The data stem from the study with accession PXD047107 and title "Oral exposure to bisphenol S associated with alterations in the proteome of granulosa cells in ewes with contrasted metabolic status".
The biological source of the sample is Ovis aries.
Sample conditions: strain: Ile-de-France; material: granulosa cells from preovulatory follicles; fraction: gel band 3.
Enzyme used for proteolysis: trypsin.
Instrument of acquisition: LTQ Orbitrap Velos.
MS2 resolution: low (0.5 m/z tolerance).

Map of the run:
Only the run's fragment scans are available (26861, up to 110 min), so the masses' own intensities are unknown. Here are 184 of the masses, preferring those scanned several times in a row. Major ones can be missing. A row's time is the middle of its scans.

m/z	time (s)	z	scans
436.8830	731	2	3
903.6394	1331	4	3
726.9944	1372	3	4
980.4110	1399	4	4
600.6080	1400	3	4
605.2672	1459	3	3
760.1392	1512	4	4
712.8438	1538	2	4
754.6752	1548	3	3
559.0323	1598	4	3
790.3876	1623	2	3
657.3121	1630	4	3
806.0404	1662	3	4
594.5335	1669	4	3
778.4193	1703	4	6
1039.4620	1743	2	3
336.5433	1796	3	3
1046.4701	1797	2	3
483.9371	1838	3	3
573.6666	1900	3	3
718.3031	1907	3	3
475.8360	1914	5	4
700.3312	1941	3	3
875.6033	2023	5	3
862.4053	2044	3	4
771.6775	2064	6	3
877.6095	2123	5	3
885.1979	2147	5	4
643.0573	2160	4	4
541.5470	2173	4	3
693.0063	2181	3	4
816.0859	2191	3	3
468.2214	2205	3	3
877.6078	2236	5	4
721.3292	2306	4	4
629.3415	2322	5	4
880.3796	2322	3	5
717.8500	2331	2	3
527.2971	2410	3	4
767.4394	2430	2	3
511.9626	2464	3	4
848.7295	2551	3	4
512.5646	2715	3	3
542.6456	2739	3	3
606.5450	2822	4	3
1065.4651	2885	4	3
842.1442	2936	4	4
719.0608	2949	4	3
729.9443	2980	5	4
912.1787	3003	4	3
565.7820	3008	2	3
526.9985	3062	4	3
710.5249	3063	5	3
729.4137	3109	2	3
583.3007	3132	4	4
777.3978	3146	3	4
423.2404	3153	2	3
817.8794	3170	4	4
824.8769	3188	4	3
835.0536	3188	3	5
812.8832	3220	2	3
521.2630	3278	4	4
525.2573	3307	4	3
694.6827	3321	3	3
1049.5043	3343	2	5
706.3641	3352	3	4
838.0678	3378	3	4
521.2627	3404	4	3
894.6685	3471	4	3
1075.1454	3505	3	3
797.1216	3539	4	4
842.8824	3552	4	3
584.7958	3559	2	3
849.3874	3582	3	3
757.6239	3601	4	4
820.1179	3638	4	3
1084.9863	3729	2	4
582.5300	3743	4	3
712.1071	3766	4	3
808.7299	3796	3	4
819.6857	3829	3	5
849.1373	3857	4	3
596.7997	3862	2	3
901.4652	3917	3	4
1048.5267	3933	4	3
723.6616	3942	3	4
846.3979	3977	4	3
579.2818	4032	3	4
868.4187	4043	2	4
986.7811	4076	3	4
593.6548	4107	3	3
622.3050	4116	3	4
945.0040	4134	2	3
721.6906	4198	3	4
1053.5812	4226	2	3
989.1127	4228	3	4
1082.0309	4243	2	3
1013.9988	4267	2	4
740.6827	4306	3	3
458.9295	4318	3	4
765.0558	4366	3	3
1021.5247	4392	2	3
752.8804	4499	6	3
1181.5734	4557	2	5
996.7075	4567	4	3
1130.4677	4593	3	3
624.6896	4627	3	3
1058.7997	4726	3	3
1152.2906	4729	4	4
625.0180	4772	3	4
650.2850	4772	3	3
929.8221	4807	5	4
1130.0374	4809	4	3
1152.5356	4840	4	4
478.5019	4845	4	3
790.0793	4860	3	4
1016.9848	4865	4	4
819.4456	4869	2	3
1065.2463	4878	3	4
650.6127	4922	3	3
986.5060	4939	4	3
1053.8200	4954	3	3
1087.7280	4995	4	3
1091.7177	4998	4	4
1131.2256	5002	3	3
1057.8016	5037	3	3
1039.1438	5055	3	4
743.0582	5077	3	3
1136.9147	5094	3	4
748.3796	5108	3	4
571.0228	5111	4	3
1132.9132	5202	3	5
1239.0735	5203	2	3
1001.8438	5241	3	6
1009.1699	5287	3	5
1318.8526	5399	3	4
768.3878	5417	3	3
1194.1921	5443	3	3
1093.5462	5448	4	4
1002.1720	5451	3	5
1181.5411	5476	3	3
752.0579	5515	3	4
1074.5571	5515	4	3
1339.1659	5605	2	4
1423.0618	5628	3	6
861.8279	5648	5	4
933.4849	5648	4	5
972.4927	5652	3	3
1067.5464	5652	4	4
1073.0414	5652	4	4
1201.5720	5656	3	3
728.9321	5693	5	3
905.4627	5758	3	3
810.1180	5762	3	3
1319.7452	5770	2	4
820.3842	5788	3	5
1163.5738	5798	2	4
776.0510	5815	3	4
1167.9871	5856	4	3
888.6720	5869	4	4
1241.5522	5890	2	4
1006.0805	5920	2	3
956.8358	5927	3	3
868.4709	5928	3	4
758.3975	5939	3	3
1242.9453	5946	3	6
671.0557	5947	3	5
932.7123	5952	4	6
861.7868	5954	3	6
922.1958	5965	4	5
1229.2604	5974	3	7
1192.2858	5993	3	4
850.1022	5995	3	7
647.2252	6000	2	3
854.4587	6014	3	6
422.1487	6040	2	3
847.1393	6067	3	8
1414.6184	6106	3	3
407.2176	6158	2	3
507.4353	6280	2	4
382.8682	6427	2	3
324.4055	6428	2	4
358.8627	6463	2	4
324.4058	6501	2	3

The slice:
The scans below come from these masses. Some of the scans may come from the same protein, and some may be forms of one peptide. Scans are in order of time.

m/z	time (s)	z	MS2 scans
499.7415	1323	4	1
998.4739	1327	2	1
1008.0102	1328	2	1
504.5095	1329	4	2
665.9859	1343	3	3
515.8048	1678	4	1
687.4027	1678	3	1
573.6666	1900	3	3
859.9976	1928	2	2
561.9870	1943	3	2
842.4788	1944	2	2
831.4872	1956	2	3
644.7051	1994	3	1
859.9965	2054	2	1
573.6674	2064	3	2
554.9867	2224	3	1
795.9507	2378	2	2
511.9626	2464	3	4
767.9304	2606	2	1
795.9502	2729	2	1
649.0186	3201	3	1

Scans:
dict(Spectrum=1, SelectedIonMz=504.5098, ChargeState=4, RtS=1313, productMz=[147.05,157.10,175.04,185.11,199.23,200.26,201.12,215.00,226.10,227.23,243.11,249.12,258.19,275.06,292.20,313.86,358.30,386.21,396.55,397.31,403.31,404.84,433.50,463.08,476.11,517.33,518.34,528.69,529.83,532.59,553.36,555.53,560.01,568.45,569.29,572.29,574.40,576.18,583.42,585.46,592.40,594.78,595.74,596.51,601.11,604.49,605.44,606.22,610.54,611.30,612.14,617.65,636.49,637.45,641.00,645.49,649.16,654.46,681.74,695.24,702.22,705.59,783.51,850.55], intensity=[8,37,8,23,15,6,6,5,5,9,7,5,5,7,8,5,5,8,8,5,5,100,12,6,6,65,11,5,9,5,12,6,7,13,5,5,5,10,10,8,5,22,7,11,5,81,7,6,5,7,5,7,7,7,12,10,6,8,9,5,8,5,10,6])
Peptide: ALEHK[Carbamidomethyl]VDLEDYKNQQK
P(correct): 45%
Close rivals: ALEH[Carbamidomethyl]KVDLEDYKNQQK, probability 15%; something else, probability 40%
These differ only in where the modification sits.
Source protein: Fibrinogen alpha chain (FGA, A0AC11E6W8), if the peptide is right
Annotated peaks, taking the likeliest candidate: {"147.05": "y1", "157.10": "a2", "185.11": "b2", "258.19": "y2-NH3", "386.21": "y3-NH3", "403.31": "y3", "404.84": "y6++", "517.33": "y4", "518.34": "y4 M+1", "583.42": "y9++", "604.49": "b10++", "636.49": "b5", "641.00": "y10++", "645.49": "y5", "850.55": "b7"}

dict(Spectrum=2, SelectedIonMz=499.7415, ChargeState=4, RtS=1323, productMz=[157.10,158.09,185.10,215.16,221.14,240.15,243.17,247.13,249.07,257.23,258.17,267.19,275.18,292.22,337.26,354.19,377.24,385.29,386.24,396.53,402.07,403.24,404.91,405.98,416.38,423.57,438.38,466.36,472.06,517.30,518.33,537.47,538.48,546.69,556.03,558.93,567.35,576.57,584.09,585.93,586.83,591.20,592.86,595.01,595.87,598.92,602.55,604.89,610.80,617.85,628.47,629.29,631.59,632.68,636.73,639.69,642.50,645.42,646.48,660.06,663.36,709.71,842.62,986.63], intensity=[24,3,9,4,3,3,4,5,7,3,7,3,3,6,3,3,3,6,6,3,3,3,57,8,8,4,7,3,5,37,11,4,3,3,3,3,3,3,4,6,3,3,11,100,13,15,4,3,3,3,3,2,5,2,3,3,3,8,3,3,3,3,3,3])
Peptide: ALEHKVDLEDYKNQQK with a calcium ion in place of two protons (+37.947 Da); the site is not settled
P(correct): 90%
Source protein: Fibrinogen alpha chain (FGA, A0AC11E6W8)
Annotated peaks: {"157.10": "a2", "185.10": "b2", "275.18": "y2", "404.91": "y6++", "517.30": "y4", "518.33": "y4 M+1", "595.01": "b10++", "598.92": "y14-H2O+++", "645.42": "y5", "646.48": "y5 M+1"}

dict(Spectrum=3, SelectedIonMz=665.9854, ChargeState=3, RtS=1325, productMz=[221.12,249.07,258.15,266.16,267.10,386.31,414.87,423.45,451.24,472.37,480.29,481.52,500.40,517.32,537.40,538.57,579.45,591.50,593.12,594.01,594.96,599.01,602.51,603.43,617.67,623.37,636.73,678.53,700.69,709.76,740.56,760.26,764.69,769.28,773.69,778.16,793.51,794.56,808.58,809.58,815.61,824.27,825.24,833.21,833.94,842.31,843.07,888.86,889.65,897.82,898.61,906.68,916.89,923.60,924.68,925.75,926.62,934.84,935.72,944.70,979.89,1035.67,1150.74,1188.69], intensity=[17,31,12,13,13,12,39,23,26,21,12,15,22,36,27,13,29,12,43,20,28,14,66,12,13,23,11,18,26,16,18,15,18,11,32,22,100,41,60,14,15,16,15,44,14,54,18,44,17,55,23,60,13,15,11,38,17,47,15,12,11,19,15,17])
Peptide: no reliable match

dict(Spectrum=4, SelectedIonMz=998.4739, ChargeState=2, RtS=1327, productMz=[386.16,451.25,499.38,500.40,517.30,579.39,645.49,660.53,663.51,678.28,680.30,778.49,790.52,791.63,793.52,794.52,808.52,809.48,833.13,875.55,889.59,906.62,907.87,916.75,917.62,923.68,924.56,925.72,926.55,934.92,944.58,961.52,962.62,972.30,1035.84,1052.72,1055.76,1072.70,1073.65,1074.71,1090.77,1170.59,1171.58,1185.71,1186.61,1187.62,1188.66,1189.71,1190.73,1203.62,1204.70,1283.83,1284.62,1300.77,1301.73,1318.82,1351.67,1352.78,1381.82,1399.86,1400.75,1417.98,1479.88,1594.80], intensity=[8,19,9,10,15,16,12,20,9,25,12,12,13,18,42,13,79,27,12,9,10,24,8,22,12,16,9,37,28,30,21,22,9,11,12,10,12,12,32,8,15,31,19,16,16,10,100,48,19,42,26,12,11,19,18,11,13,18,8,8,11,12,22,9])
Peptide: ALEHKVDLEDYKNQQK and a calcium ion in place of two protons (+37.947 Da), position not fixed by the fragments
P(correct): 90%
Source protein: Fibrinogen alpha chain (FGA, A0AC11E6W8)
Annotated peaks: {"451.25": "b4", "499.38": "y4-H2O", "517.30": "y4", "579.39": "b5", "645.49": "y5", "660.53": "b6-H2O", "790.52": "y6-H2O", "793.52": "b7", "794.52": "b7 M+1", "808.52": "y6", "809.48": "y6 M+1", "889.59": "b8-NH3", "906.62": "b8", "923.68": "y7", "924.56": "y7 M+1", "925.72": "b15++", "1073.65": "b9", "1074.71": "b9 M+1", "1170.59": "b10-H2O", "1188.66": "b10", "1189.71": "b10 M+1", "1203.62": "y9", "1204.70": "y9 M+1", "1351.67": "b11", "1399.86": "y11-H2O", "1479.88": "b12"}

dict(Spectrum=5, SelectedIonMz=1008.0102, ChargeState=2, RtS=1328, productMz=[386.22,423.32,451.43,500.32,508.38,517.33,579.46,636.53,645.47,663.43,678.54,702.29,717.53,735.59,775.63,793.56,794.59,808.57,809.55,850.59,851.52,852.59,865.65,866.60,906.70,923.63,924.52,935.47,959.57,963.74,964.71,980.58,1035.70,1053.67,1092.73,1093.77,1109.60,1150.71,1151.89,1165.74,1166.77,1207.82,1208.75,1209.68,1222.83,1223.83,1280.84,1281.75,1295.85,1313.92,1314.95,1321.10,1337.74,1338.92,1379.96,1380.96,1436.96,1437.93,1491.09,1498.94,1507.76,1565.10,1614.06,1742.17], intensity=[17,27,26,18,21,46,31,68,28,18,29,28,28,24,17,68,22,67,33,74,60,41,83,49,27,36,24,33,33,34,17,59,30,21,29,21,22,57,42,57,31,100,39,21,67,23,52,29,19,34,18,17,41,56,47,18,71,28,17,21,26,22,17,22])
Compared with scan 4, this peptide measures about 19.07 Da heavier. The peaks in common include that scan's b4, b5, b7, b8 and y4. Shifted by that mass: that scan's b12 to 1498.94, y9 to 1222.83.
Peptide: ALEHKVDLEDYK[Carbamidomethyl]NQQK
P(correct): 65%
Close rivals: something else, probability 35%
Source protein: Fibrinogen alpha chain (FGA, A0AC11E6W8), if the peptide is right
Annotated peaks: {"386.22": "y3-NH3", "423.32": "a4", "451.43": "b4", "500.32": "y4-NH3", "517.33": "y4", "579.46": "b5", "678.54": "b6", "702.29": "y5", "775.63": "b7-H2O", "793.56": "b7", "794.59": "b7 M+1", "865.65": "y6", "866.60": "y6 M+1", "906.70": "b8", "980.58": "y7", "1035.70": "b9", "1109.60": "y8", "1150.71": "b10", "1151.89": "b10 M+1", "1222.83": "y9", "1223.83": "y9 M+1", "1295.85": "b11-H2O", "1313.92": "b11", "1314.95": "b11 M+1", "1337.74": "y10", "1436.96": "y11", "1437.93": "y11 M+1", "1498.94": "b12", "1565.10": "y12"}

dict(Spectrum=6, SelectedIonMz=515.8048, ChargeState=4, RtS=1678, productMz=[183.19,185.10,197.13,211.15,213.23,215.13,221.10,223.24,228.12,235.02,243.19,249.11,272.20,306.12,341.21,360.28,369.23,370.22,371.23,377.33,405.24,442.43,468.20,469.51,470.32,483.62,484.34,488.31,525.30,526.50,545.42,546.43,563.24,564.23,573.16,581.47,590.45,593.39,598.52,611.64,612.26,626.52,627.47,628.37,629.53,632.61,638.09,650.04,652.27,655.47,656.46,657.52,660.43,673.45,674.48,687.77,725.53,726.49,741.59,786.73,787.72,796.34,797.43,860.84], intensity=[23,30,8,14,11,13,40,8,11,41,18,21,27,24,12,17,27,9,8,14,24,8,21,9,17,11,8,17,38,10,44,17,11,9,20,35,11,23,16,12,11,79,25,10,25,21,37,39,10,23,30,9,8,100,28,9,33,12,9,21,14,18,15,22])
Peptide: KVIEQAQHINLLQK[Carbamidomethyl]NVK
P(correct): 70%
Close rivals: something else, probability 30%
Source protein: Fibrinogen alpha chain (FGA, A0AC11E6W8), if the peptide is right
Annotated peaks: {"211.15": "b2-NH3", "228.12": "b2", "341.21": "b3", "360.28": "y3", "442.43": "a4", "470.32": "b4", "545.42": "y4", "546.43": "y4 M+1", "581.47": "b10++", "598.52": "b5", "632.61": "y10++", "638.09": "b11++", "673.45": "y5", "674.48": "y5 M+1", "796.34": "y13++", "860.84": "y14++"}

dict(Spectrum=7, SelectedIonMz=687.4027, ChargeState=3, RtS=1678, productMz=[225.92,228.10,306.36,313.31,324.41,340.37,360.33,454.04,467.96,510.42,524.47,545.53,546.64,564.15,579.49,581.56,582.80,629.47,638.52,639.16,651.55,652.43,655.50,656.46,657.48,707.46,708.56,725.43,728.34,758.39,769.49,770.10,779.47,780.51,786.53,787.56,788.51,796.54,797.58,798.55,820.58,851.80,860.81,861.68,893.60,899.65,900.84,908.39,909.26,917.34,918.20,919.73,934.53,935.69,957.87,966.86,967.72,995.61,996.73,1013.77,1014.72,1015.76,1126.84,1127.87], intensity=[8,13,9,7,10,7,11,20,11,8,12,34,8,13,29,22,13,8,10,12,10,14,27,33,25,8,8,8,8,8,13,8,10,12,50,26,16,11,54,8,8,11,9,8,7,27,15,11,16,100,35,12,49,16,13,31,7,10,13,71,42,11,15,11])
Peptide: KVIEQAQHINLLQK[Carbamidomethyl]NVK
P(correct): 90%
Source protein: Fibrinogen alpha chain (FGA, A0AC11E6W8)
Annotated peaks: {"313.31": "a3", "324.41": "b3-NH3", "360.33": "y3", "467.96": "b8++", "524.47": "b9++", "545.53": "y4", "546.64": "y4 M+1", "564.15": "y9++", "651.55": "b6-H2O", "652.43": "b6-NH3", "655.50": "y5-H2O", "656.46": "y5-NH3", "758.39": "b13++", "769.49": "y6-NH3 or a7", "779.47": "b7-H2O", "780.51": "b7-NH3", "786.53": "y6", "787.56": "y6 M+1", "797.58": "b7", "798.55": "b7 M+1", "860.81": "y14++", "899.65": "y7", "900.84": "y7 M+1", "908.39": "b15++ or y15-H2O++", "917.34": "y15++", "934.53": "b8", "935.69": "b8 M+1", "957.87": "b16++ or y16-H2O++", "966.86": "y16++", "1013.77": "y8", "1014.72": "y8 M+1", "1126.84": "y9", "1127.87": "y9 M+1"}

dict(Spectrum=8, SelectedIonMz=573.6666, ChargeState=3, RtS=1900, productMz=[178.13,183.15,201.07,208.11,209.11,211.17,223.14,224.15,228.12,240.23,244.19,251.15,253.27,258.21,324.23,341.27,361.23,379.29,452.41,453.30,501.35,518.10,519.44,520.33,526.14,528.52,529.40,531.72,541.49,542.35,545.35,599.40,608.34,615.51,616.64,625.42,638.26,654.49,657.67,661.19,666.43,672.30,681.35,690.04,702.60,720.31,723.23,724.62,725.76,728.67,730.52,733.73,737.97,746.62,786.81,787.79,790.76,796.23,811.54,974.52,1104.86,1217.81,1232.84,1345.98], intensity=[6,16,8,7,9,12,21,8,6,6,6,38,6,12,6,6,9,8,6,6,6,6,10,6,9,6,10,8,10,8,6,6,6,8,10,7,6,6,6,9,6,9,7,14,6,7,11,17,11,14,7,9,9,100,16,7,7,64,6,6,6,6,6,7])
Compared with scan 7, this peptide measures about 341.21 Da lighter. Moved by the same mass, divided by the ion's charge: scan 7's y14++ to 690.04 (y11++ here), y15++ to 746.62 (y12++ here), y16++ to 796.23 (y13++ here).
Peptide: KVIEQAQH[Carbamidomethyl]INLLQK
P(correct): 70%
Close rivals: something else, probability 30%
Source protein: Fibrinogen alpha chain (FGA, A0AC11E6W8), if the peptide is right
Annotated peaks: {"211.17": "b2-NH3", "228.12": "b2", "251.15": "y4++", "258.21": "y2-NH3", "324.23": "b3-NH3", "341.27": "b3", "452.41": "b4-H2O", "501.35": "y4", "526.14": "y8++", "615.51": "y5", "625.42": "y10++", "666.43": "b11++", "690.04": "y11++", "723.23": "b12++", "728.67": "y6", "746.62": "y12++", "786.81": "b13++ or y13-H2O++", "796.23": "y13++", "974.52": "b8-NH3"}

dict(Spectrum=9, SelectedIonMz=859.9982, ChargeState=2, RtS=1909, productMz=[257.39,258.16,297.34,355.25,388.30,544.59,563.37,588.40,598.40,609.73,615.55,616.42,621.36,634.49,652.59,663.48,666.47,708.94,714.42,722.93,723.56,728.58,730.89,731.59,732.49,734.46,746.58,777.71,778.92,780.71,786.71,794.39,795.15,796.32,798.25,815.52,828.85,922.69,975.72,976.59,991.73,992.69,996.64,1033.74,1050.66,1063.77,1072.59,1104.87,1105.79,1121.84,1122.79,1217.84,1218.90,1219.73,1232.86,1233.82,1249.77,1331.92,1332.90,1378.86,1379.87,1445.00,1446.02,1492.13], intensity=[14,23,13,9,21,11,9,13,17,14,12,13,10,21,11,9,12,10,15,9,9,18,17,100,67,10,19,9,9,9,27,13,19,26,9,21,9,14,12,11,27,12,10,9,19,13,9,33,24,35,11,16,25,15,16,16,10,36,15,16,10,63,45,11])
Peptide: KVIEQAQH[Carbamidomethyl]INLLQK
P(correct): 90%
Source protein: Fibrinogen alpha chain (FGA, A0AC11E6W8)
Annotated peaks: {"257.39": "y2-H2O", "388.30": "y3", "598.40": "b5", "615.55": "y5", "652.59": "b6-NH3", "728.58": "y6", "746.58": "y12++", "796.32": "y13++", "922.69": "y7", "991.73": "b8", "992.69": "b8 M+1", "1033.74": "y8-NH3", "1050.66": "y8", "1104.87": "b9", "1105.79": "b9 M+1", "1121.84": "y9", "1122.79": "y9 M+1", "1218.90": "b10", "1219.73": "b10 M+1", "1232.86": "y10-NH3", "1249.77": "y10", "1331.92": "b11", "1332.90": "b11 M+1", "1378.86": "y11", "1379.87": "y11 M+1", "1445.00": "b12", "1446.02": "b12 M+1", "1492.13": "y12"}

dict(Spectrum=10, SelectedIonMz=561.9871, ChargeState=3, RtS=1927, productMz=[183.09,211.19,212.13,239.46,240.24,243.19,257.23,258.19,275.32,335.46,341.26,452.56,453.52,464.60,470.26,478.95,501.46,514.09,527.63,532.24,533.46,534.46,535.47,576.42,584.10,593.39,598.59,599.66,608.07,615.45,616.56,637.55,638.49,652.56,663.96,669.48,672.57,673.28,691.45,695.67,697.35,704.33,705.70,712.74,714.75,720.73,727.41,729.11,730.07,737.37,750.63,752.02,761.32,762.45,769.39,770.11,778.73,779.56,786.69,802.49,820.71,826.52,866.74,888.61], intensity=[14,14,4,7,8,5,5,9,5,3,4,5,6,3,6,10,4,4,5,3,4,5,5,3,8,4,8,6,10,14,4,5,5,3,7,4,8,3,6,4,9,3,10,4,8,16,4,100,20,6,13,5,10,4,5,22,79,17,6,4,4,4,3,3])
Peptide: no reliable match

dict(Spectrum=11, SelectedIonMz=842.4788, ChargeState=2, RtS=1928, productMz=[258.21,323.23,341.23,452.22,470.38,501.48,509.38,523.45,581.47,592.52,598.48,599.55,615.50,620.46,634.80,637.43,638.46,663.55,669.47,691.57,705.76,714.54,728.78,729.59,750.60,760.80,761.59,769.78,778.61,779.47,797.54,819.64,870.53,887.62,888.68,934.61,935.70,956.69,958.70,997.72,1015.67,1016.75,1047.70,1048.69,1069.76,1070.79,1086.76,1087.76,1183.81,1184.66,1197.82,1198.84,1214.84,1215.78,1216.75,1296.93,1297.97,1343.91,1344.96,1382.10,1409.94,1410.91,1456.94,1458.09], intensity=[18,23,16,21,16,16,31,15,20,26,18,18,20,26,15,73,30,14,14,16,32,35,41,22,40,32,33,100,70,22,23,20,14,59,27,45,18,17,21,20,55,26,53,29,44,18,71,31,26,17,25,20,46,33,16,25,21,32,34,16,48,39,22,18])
Peptide: unassigned

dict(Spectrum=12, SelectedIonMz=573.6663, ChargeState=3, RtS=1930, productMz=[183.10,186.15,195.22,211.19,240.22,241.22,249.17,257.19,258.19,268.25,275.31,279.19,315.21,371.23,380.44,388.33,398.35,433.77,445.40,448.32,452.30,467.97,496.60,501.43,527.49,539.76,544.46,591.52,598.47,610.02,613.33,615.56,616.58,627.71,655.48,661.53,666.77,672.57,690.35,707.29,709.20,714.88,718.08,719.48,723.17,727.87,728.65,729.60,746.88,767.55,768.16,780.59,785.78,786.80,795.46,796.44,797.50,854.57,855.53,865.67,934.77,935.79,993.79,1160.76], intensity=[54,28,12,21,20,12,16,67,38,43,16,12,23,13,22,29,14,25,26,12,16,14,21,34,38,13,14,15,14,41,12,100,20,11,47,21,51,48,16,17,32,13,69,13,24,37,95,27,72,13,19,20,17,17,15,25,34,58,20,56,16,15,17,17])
Peptide: [Carbamidomethyl]-KVIEQAQHINLLQK
P(correct): 40%
Close rivals: K[Carbamidomethyl]VIEQAQHINLLQK, probability 35%; something else, probability 25%
These differ only in where the modification sits.
Source protein: Fibrinogen alpha chain (FGA, A0AC11E6W8), if the peptide is right
Annotated peaks, taking the likeliest candidate: {"186.15": "b1", "257.19": "y2-H2O or a2", "268.25": "b2-NH3", "275.31": "y2", "380.44": "b3-H2O", "388.33": "y3", "398.35": "b3", "496.60": "b8++", "501.43": "y4", "527.49": "b4", "598.47": "y5-NH3", "610.02": "b10++", "615.56": "y5", "616.58": "y5 M+1", "655.48": "b5", "661.53": "y11++", "666.77": "b11++", "718.08": "y12++", "723.17": "b12++", "728.65": "y6", "729.60": "y6 M+1", "767.55": "y13++", "854.57": "b7", "855.53": "b7 M+1", "865.67": "y7", "993.79": "y8"}

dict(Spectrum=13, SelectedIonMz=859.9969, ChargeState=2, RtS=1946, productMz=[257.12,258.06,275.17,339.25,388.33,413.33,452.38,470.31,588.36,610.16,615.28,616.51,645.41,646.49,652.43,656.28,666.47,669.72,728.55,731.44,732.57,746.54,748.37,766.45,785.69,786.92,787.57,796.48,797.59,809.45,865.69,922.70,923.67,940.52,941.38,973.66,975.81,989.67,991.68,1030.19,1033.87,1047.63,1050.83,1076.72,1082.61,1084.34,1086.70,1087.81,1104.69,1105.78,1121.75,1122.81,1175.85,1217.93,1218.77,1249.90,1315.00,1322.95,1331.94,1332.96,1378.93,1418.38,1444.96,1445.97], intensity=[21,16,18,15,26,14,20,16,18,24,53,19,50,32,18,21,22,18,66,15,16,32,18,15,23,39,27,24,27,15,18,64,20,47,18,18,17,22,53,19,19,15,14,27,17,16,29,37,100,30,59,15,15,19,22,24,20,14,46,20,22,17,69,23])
Same precursor as scan 9. Recurring here: that scan's y3, y6, y7, y8, y9, y10, y11 and y12++.
Peptide: KVIEQAQH[Carbamidomethyl]INLLQK
P(correct): 90%
Source protein: Fibrinogen alpha chain (FGA, A0AC11E6W8)
Annotated peaks: {"275.17": "y2", "388.33": "y3", "452.38": "b4-H2O", "470.31": "b4", "610.16": "b10++", "652.43": "b6-NH3", "666.47": "b11++", "728.55": "y6", "746.54": "y12++", "797.59": "b7", "922.70": "y7", "923.67": "y7 M+1", "973.66": "b8-H2O", "991.68": "b8", "1050.83": "y8", "1076.72": "a9", "1086.70": "b9-H2O", "1104.69": "b9", "1105.78": "b9 M+1", "1121.75": "y9", "1122.81": "y9 M+1", "1218.77": "b10", "1249.90": "y10", "1331.94": "b11", "1332.96": "b11 M+1", "1378.93": "y11", "1444.96": "b12", "1445.97": "b12 M+1"}

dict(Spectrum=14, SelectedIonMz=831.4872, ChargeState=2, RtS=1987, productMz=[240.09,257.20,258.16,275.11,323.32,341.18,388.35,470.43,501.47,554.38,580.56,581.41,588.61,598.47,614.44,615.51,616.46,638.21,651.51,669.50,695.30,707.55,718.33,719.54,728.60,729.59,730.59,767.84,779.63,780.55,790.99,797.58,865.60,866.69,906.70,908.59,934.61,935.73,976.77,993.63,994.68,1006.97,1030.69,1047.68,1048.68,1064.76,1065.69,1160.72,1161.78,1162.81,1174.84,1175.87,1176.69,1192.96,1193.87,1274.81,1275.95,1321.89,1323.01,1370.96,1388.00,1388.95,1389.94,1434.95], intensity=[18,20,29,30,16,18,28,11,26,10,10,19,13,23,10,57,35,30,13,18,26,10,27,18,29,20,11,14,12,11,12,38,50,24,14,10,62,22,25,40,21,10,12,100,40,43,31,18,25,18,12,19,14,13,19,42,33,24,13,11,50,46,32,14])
Relative to scan 13, this peptide measures about 57.02 Da lighter. The peaks in common include that scan's b4, b7, y3 and y6. Shifted by that mass, divided by the ion's charge: that scan's b8 to 934.61, b9 to 1047.68, b10 to 1161.78, b11 to 1274.81, b11++ to 638.21.
Peptide: KVIEQAQHINLLQK
P(correct): 99%
Source protein: Fibrinogen alpha chain (FGA, A0AC11E6W8)
Annotated peaks: {"257.20": "y2-H2O", "258.16": "y2-NH3", "323.32": "b3-H2O", "388.35": "y3", "470.43": "b4", "501.47": "y4", "581.41": "b5-NH3", "598.47": "b5", "615.51": "y5", "638.21": "b11++", "651.51": "b6-H2O", "669.50": "b6", "728.60": "y6", "767.84": "y13++", "779.63": "b7-H2O", "797.58": "b7", "865.60": "y7", "866.69": "y7 M+1", "934.61": "b8", "935.73": "b8 M+1", "993.63": "y8", "994.68": "y8 M+1", "1030.69": "b9-NH3", "1047.68": "b9", "1048.68": "b9 M+1", "1064.76": "y9", "1065.69": "y9 M+1", "1161.78": "b10", "1162.81": "b10 M+1", "1274.81": "b11", "1275.95": "b11 M+1", "1321.89": "y11", "1323.01": "y11 M+1", "1370.96": "b12-NH3", "1388.00": "b12", "1388.95": "b12 M+1", "1434.95": "y12"}

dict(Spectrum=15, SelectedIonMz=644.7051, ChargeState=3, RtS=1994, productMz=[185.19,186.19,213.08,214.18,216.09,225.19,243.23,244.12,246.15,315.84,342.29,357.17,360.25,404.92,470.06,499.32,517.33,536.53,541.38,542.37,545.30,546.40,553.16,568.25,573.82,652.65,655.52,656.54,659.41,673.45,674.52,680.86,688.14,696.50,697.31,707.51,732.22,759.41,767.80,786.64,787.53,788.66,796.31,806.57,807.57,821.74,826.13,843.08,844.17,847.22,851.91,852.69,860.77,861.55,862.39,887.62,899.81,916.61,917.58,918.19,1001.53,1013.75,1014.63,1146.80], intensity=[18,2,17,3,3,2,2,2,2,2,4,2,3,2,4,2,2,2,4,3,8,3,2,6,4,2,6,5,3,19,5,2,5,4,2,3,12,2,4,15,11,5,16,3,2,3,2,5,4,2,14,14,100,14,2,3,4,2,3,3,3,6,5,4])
Against scan 7, this peptide measures about 128.09 Da lighter. Shared peaks include scan 7's y3, y4, y6, y7, y8 and y14++. Shifted by that mass: that scan's b8 to 806.57 (b7 here).
Peptide: VIEQAQHINLLQK[Carbamidomethyl]NVK
P(correct): 90%
Source protein: Fibrinogen alpha chain (FGA, A0AC11E6W8)
Annotated peaks: {"185.19": "a2", "213.08": "b2", "360.25": "y3", "541.38": "b5", "545.30": "y4", "546.40": "y4 M+1", "655.52": "y5-H2O", "673.45": "y5", "674.52": "y5 M+1", "696.50": "y11++", "732.22": "y12++", "786.64": "y6", "796.31": "y13++", "806.57": "b7", "851.91": "y14-H2O++ or y14-NH3++", "860.77": "y14++", "899.81": "y7", "1013.75": "y8", "1014.63": "y8 M+1", "1146.80": "b10"}

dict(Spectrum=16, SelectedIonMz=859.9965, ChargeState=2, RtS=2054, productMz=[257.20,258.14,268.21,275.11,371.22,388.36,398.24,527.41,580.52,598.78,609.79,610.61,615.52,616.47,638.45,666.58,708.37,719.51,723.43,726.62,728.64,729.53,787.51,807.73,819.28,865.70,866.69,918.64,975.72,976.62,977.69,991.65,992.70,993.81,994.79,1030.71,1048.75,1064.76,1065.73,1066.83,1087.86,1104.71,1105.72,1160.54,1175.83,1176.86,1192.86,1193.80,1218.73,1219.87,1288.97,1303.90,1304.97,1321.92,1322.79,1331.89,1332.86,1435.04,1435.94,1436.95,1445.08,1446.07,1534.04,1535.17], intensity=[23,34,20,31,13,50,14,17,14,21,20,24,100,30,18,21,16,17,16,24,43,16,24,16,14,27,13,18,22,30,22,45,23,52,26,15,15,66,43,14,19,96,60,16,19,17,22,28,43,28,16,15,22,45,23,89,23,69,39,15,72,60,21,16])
Same precursor as scan 13, but 2 min later. A modification may sit on another residue here, which would move the fragments between the two sites. Shared peaks include that scan's b9, b10, b11, b11++, b12, y2, y3 and y6.
Peptide: [Carbamidomethyl]-KVIEQAQHINLLQK
P(correct): 80%
Close rivals: K[Carbamidomethyl]VIEQAQHINLLQK, probability 10%
These differ only in where the modification sits.
Source protein: Fibrinogen alpha chain (FGA, A0AC11E6W8)
Annotated peaks, taking the likeliest candidate: {"257.20": "y2-H2O or a2", "268.21": "b2-NH3", "275.11": "y2", "388.36": "y3", "527.41": "b4", "615.52": "y5", "616.47": "y5 M+1", "638.45": "b5-NH3", "666.58": "b11++", "726.62": "b6", "728.64": "y6", "729.53": "y6 M+1", "865.70": "y7", "866.69": "y7 M+1", "975.72": "y8-H2O", "991.65": "b8", "992.70": "b8 M+1", "993.81": "y8", "994.79": "y8 M+1", "1064.76": "y9", "1065.73": "y9 M+1", "1104.71": "b9", "1105.72": "b9 M+1", "1175.83": "y10-NH3", "1176.86": "y10-NH3 M+1", "1192.86": "y10", "1218.73": "b10", "1219.87": "b10 M+1", "1303.90": "a11 or y11-H2O", "1321.92": "y11", "1322.79": "y11 M+1", "1331.89": "b11", "1332.86": "b11 M+1", "1435.04": "y12", "1435.94": "y12 M+1", "1445.08": "b12", "1446.07": "b12 M+1", "1534.04": "y13", "1535.17": "y13 M+1"}

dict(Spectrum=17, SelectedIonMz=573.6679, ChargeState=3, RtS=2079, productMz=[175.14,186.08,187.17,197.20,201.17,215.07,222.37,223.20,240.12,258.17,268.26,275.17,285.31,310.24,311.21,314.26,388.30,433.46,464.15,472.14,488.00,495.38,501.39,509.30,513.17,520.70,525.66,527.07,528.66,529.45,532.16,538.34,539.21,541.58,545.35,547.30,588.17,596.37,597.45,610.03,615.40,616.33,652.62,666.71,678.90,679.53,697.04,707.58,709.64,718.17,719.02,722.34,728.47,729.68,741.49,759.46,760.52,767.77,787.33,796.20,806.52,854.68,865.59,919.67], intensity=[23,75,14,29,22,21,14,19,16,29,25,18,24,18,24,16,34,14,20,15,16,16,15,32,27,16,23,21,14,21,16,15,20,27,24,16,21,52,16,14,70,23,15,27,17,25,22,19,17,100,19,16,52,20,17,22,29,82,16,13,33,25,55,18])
The same neutral mass as scan 9, at another charge, but 3 min later. A modification may sit on another residue here, which would move the fragments between the two sites. Recurring here: that scan's y3, y5 and y6.
Peptide: K[Carbamidomethyl]VIEQAQHINLLQK
P(correct): 55%
Close rivals: [Carbamidomethyl]-KVIEQAQHINLLQK, probability 20%; something else, probability 25%
These differ only in where the modification sits.
Source protein: Fibrinogen alpha chain (FGA, A0AC11E6W8), if the peptide is right
Annotated peaks, taking the likeliest candidate: {"258.17": "y2-NH3", "268.26": "b2-NH3", "275.17": "y2", "285.31": "b2", "388.30": "y3", "433.46": "y7++", "501.39": "y4", "509.30": "b4-H2O", "610.03": "b10++", "615.40": "y5", "616.33": "y5 M+1", "666.71": "b11++", "718.17": "y12++", "728.47": "y6", "767.77": "y13++", "865.59": "y7"}

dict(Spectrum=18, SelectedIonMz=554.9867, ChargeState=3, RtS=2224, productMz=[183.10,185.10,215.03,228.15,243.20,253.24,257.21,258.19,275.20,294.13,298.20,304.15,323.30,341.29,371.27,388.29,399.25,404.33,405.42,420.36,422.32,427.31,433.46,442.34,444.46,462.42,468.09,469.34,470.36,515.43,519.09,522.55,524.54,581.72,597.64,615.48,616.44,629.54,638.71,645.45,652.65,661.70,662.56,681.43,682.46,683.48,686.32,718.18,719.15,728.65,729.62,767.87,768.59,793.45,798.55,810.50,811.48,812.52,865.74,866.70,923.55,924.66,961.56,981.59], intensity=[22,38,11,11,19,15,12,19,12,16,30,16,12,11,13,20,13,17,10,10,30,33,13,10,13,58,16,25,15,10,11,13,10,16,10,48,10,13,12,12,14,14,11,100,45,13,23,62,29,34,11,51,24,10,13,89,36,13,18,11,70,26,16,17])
Against scan 14, this peptide measures about 0.98 Da heavier. The peaks in common include that scan's y3, y5, y6, y7 and y13++.
Peptide: KVIEQAQ[Deamidated]HINLLQK
P(correct): 55%
Close rivals: KVIEQ[Deamidated]AQHINLLQK, probability 35%
These differ only in where the modification sits.
Source protein: Fibrinogen alpha chain (FGA, A0AC11E6W8)
Annotated peaks, taking the likeliest candidate: {"228.15": "b2", "275.20": "y2", "323.30": "b3-H2O", "341.29": "b3", "388.29": "y3", "433.46": "y7++", "597.64": "y10++", "615.48": "y5", "616.44": "y5 M+1", "638.71": "b11++", "728.65": "y6", "729.62": "y6 M+1", "767.87": "y13++", "798.55": "b7", "865.74": "y7", "866.70": "y7 M+1"}

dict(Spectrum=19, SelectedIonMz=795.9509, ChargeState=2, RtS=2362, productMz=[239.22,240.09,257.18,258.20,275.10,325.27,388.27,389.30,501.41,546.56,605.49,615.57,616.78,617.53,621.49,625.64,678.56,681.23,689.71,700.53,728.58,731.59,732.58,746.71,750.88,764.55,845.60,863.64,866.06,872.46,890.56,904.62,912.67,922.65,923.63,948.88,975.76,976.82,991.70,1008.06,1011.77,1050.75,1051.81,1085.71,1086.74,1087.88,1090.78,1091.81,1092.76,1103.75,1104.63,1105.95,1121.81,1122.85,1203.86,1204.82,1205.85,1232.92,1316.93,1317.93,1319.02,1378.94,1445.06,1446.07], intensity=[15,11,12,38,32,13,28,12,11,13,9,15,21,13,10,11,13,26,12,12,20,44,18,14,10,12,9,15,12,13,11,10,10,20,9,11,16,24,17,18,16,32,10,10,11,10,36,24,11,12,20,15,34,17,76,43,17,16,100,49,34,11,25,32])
Relative to scan 14, the neutral mass is about 71.07 Da lighter. Shared peaks include that scan's y3, y4, y5 and y6. Shifted by that mass: that scan's b8 to 863.64 (b7 here), b9 to 976.82 (b8 here), b10 to 1090.78 (b9 here), b11 to 1203.86 (b10 here), b12 to 1316.93 (b11 here).
Peptide: VIEQAQH[Carbamidomethyl]INLLQK
P(correct): 90%
Source protein: Fibrinogen alpha chain (FGA, A0AC11E6W8)
Annotated peaks: {"275.10": "y2", "388.27": "y3", "501.41": "y4", "615.57": "y5", "625.64": "y10++", "728.58": "y6", "746.71": "y12++", "845.60": "b7-H2O", "863.64": "b7", "922.65": "y7", "923.63": "y7 M+1", "976.82": "b8", "1050.75": "y8", "1051.81": "y8 M+1", "1090.78": "b9", "1091.81": "b9 M+1", "1121.81": "y9", "1122.85": "y9 M+1", "1203.86": "b10", "1204.82": "b10 M+1", "1232.92": "y10-NH3", "1316.93": "b11", "1317.93": "b11 M+1", "1378.94": "y11", "1445.06": "b12"}

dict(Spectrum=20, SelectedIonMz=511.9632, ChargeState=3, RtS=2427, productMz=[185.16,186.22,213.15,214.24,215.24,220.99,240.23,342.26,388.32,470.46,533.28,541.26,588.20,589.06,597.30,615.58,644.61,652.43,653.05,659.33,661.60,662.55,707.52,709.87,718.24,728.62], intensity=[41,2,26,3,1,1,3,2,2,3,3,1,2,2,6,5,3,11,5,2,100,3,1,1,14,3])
Relative to scan 19, this peptide measures about 57.02 Da lighter. Shared peaks include scan 19's y5 and y6. Moved by the same mass, divided by the ion's charge: that scan's y12++ to 718.24.
Peptide: VIEQAQHINLLQK
P(correct): 99%
Source protein: Fibrinogen alpha chain (FGA, A0AC11E6W8)
Annotated peaks: {"185.16": "a2", "213.15": "b2", "470.46": "b4", "615.58": "y5", "652.43": "y11-H2O++ or b6-NH3", "661.60": "y11++", "718.24": "y12++", "728.62": "y6"}

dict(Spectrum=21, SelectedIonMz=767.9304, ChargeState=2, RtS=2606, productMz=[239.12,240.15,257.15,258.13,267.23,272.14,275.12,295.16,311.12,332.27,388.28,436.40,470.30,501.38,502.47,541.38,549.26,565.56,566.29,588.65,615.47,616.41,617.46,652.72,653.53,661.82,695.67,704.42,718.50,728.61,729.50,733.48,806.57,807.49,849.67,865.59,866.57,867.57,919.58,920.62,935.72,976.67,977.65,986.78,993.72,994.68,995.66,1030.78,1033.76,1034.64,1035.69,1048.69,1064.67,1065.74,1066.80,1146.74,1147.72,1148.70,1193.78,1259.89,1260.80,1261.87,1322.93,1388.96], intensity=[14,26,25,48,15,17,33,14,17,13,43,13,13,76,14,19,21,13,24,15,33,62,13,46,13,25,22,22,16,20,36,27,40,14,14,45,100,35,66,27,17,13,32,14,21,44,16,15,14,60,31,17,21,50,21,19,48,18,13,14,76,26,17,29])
Relative to scan 19, this peptide measures about 56.04 Da lighter. Recurring here: scan 19's y2, y3 and y4. Moved by the same mass: scan 19's b9 to 1034.64, b10 to 1147.72, b11 to 1260.80, b12 to 1388.96, y7 to 866.57.
Peptide: VIEQAQHIN[Deamidated]LLQK
P(correct): 98%
Source protein: Fibrinogen alpha chain (FGA, A0AC11E6W8)
Annotated peaks: {"257.15": "y2-H2O", "275.12": "y2", "388.28": "y3", "470.30": "b4", "501.38": "y4", "502.47": "y4 M+1", "541.38": "b5", "616.41": "y5", "617.46": "y5 M+1", "718.50": "y12++", "729.50": "y6", "806.57": "b7", "807.49": "b7 M+1", "866.57": "y7", "867.57": "y7 M+1", "919.58": "b8", "920.62": "b8 M+1", "976.67": "y8-H2O", "977.65": "y8-NH3", "994.68": "y8", "995.66": "y8 M+1", "1034.64": "b9", "1035.69": "b9 M+1", "1048.69": "y9-NH3", "1065.74": "y9", "1066.80": "y9 M+1", "1147.72": "b10", "1148.70": "b10 M+1", "1193.78": "y10", "1260.80": "b11", "1261.87": "b11 M+1", "1322.93": "y11", "1388.96": "b12"}

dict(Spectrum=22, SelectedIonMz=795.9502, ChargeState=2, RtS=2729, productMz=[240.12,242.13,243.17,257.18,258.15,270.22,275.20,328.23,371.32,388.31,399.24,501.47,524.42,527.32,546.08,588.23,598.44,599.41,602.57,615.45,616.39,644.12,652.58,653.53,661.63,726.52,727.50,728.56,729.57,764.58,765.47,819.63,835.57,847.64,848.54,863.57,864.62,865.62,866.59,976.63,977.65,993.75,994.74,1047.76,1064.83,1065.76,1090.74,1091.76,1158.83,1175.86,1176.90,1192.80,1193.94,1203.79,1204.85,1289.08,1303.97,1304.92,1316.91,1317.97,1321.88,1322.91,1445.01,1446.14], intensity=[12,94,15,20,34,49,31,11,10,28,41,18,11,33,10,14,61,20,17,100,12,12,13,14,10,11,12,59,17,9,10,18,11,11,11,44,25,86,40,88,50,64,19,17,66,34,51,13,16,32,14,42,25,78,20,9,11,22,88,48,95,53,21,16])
The same precursor as scan 19, but 6 min later. A modification may sit on another residue here, which would move the fragments between the two sites. The peaks in common include scan 19's b10, b11, b12, y2, y3, y4, y5 and y6.
Peptide: [Carbamidomethyl]-VIEQAQHINLLQK
P(correct): 75%
Close rivals: something else, probability 25%
Source protein: Fibrinogen alpha chain (FGA, A0AC11E6W8), if the peptide is right
Annotated peaks: {"257.18": "y2-H2O", "270.22": "b2", "275.20": "y2", "371.32": "a3 or y3-NH3", "388.31": "y3", "399.24": "b3", "501.47": "y4", "527.32": "b4", "546.08": "b9++", "598.44": "b5", "599.41": "b5 M+1", "602.57": "b10++", "615.45": "y5", "616.39": "y5 M+1", "652.58": "y11-H2O++", "661.63": "y11++", "726.52": "b6", "728.56": "y6", "729.57": "y6 M+1", "835.57": "a7", "847.64": "y7-H2O", "863.57": "b7", "864.62": "b7 M+1", "865.62": "y7", "866.59": "y7 M+1", "976.63": "b8", "977.65": "b8 M+1", "993.75": "y8", "994.74": "y8 M+1", "1047.76": "y9-NH3", "1064.83": "y9", "1065.76": "y9 M+1", "1090.74": "b9", "1091.76": "b9 M+1", "1192.80": "y10", "1193.94": "y10 M+1", "1203.79": "b10", "1204.85": "b10 M+1", "1316.91": "b11", "1317.97": "b11 M+1", "1321.88": "y11", "1322.91": "y11 M+1", "1445.01": "b12", "1446.14": "b12 M+1"}

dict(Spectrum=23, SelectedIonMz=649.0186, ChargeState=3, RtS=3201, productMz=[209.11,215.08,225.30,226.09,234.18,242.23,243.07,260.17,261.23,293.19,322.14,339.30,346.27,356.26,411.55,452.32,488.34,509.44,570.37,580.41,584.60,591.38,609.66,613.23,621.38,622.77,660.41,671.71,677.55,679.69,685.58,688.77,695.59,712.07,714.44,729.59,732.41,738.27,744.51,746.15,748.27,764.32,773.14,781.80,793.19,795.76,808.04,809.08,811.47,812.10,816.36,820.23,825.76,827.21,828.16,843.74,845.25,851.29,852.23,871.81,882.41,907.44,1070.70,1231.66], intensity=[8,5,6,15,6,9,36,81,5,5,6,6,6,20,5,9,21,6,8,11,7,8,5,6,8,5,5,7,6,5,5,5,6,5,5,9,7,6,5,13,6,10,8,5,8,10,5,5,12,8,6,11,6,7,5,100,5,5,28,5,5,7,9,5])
Peptide: NQLVDM[Oxidation]KRLEVDIDIK
P(correct): 99%
Source protein: Fibrinogen alpha chain (FGA, A0AC11E6W8)
Annotated peaks: {"215.08": "a2", "226.09": "b2-NH3", "242.23": "y2-H2O", "243.07": "b2", "260.17": "y2", "356.26": "b3", "488.34": "y4", "570.37": "b5", "729.59": "b12++", "746.15": "y12++", "795.76": "y13++", "843.74": "b14++", "852.23": "y14++"}

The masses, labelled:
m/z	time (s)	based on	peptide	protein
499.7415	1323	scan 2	ALEHKVDLEDYKNQQK with a calcium ion in place of two protons (+37.947 Da) (unlocalised)	FGA
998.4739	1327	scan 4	ALEHKVDLEDYKNQQK and a calcium ion in place of two protons (+37.947 Da), position not fixed by the fragments	FGA
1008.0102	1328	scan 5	ALEHKVDLEDYK[Carbamidomethyl]NQQK (uncertain)	FGA, if the peptide is right
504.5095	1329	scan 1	ALEHK[Carbamidomethyl]VDLEDYKNQQK (only a guess)	FGA, if the peptide is right
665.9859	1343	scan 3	unknown	-
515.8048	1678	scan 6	KVIEQAQHINLLQK[Carbamidomethyl]NVK (uncertain)	FGA, if the peptide is right
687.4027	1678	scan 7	KVIEQAQHINLLQK[Carbamidomethyl]NVK	FGA
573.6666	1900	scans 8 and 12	KVIEQAQH[Carbamidomethyl]INLLQK (uncertain)	FGA, if the peptide is right
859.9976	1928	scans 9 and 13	KVIEQAQH[Carbamidomethyl]INLLQK	FGA
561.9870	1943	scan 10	unknown	-
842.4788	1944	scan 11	unknown	-
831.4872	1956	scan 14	KVIEQAQHINLLQK	FGA
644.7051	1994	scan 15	VIEQAQHINLLQK[Carbamidomethyl]NVK	FGA
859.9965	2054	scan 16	[Carbamidomethyl]-KVIEQAQHINLLQK (site uncertain)	FGA
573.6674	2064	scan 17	K[Carbamidomethyl]VIEQAQHINLLQK (uncertain)	FGA, if the peptide is right
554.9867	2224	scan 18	KVIEQAQ[Deamidated]HINLLQK (site uncertain)	FGA
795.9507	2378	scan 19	VIEQAQH[Carbamidomethyl]INLLQK	FGA
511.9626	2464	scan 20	VIEQAQHINLLQK	FGA
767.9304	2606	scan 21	VIEQAQHIN[Deamidated]LLQK	FGA
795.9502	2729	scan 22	[Carbamidomethyl]-VIEQAQHINLLQK (uncertain)	FGA, if the peptide is right
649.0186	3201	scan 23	NQLVDM[Oxidation]KRLEVDIDIK	FGA

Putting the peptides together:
- Scans 2, 4, 7, 9, 13, 14, 15, 16, 18, 19, 20, 21 and 23: 6 peptides of Fibrinogen alpha chain (FGA, A0AC11E6W8). These scans cover residues 173-205 and 216-231 of its 864 residues. Scans 1, 5, 6, 8, 12, 17 and 22 may belong here too.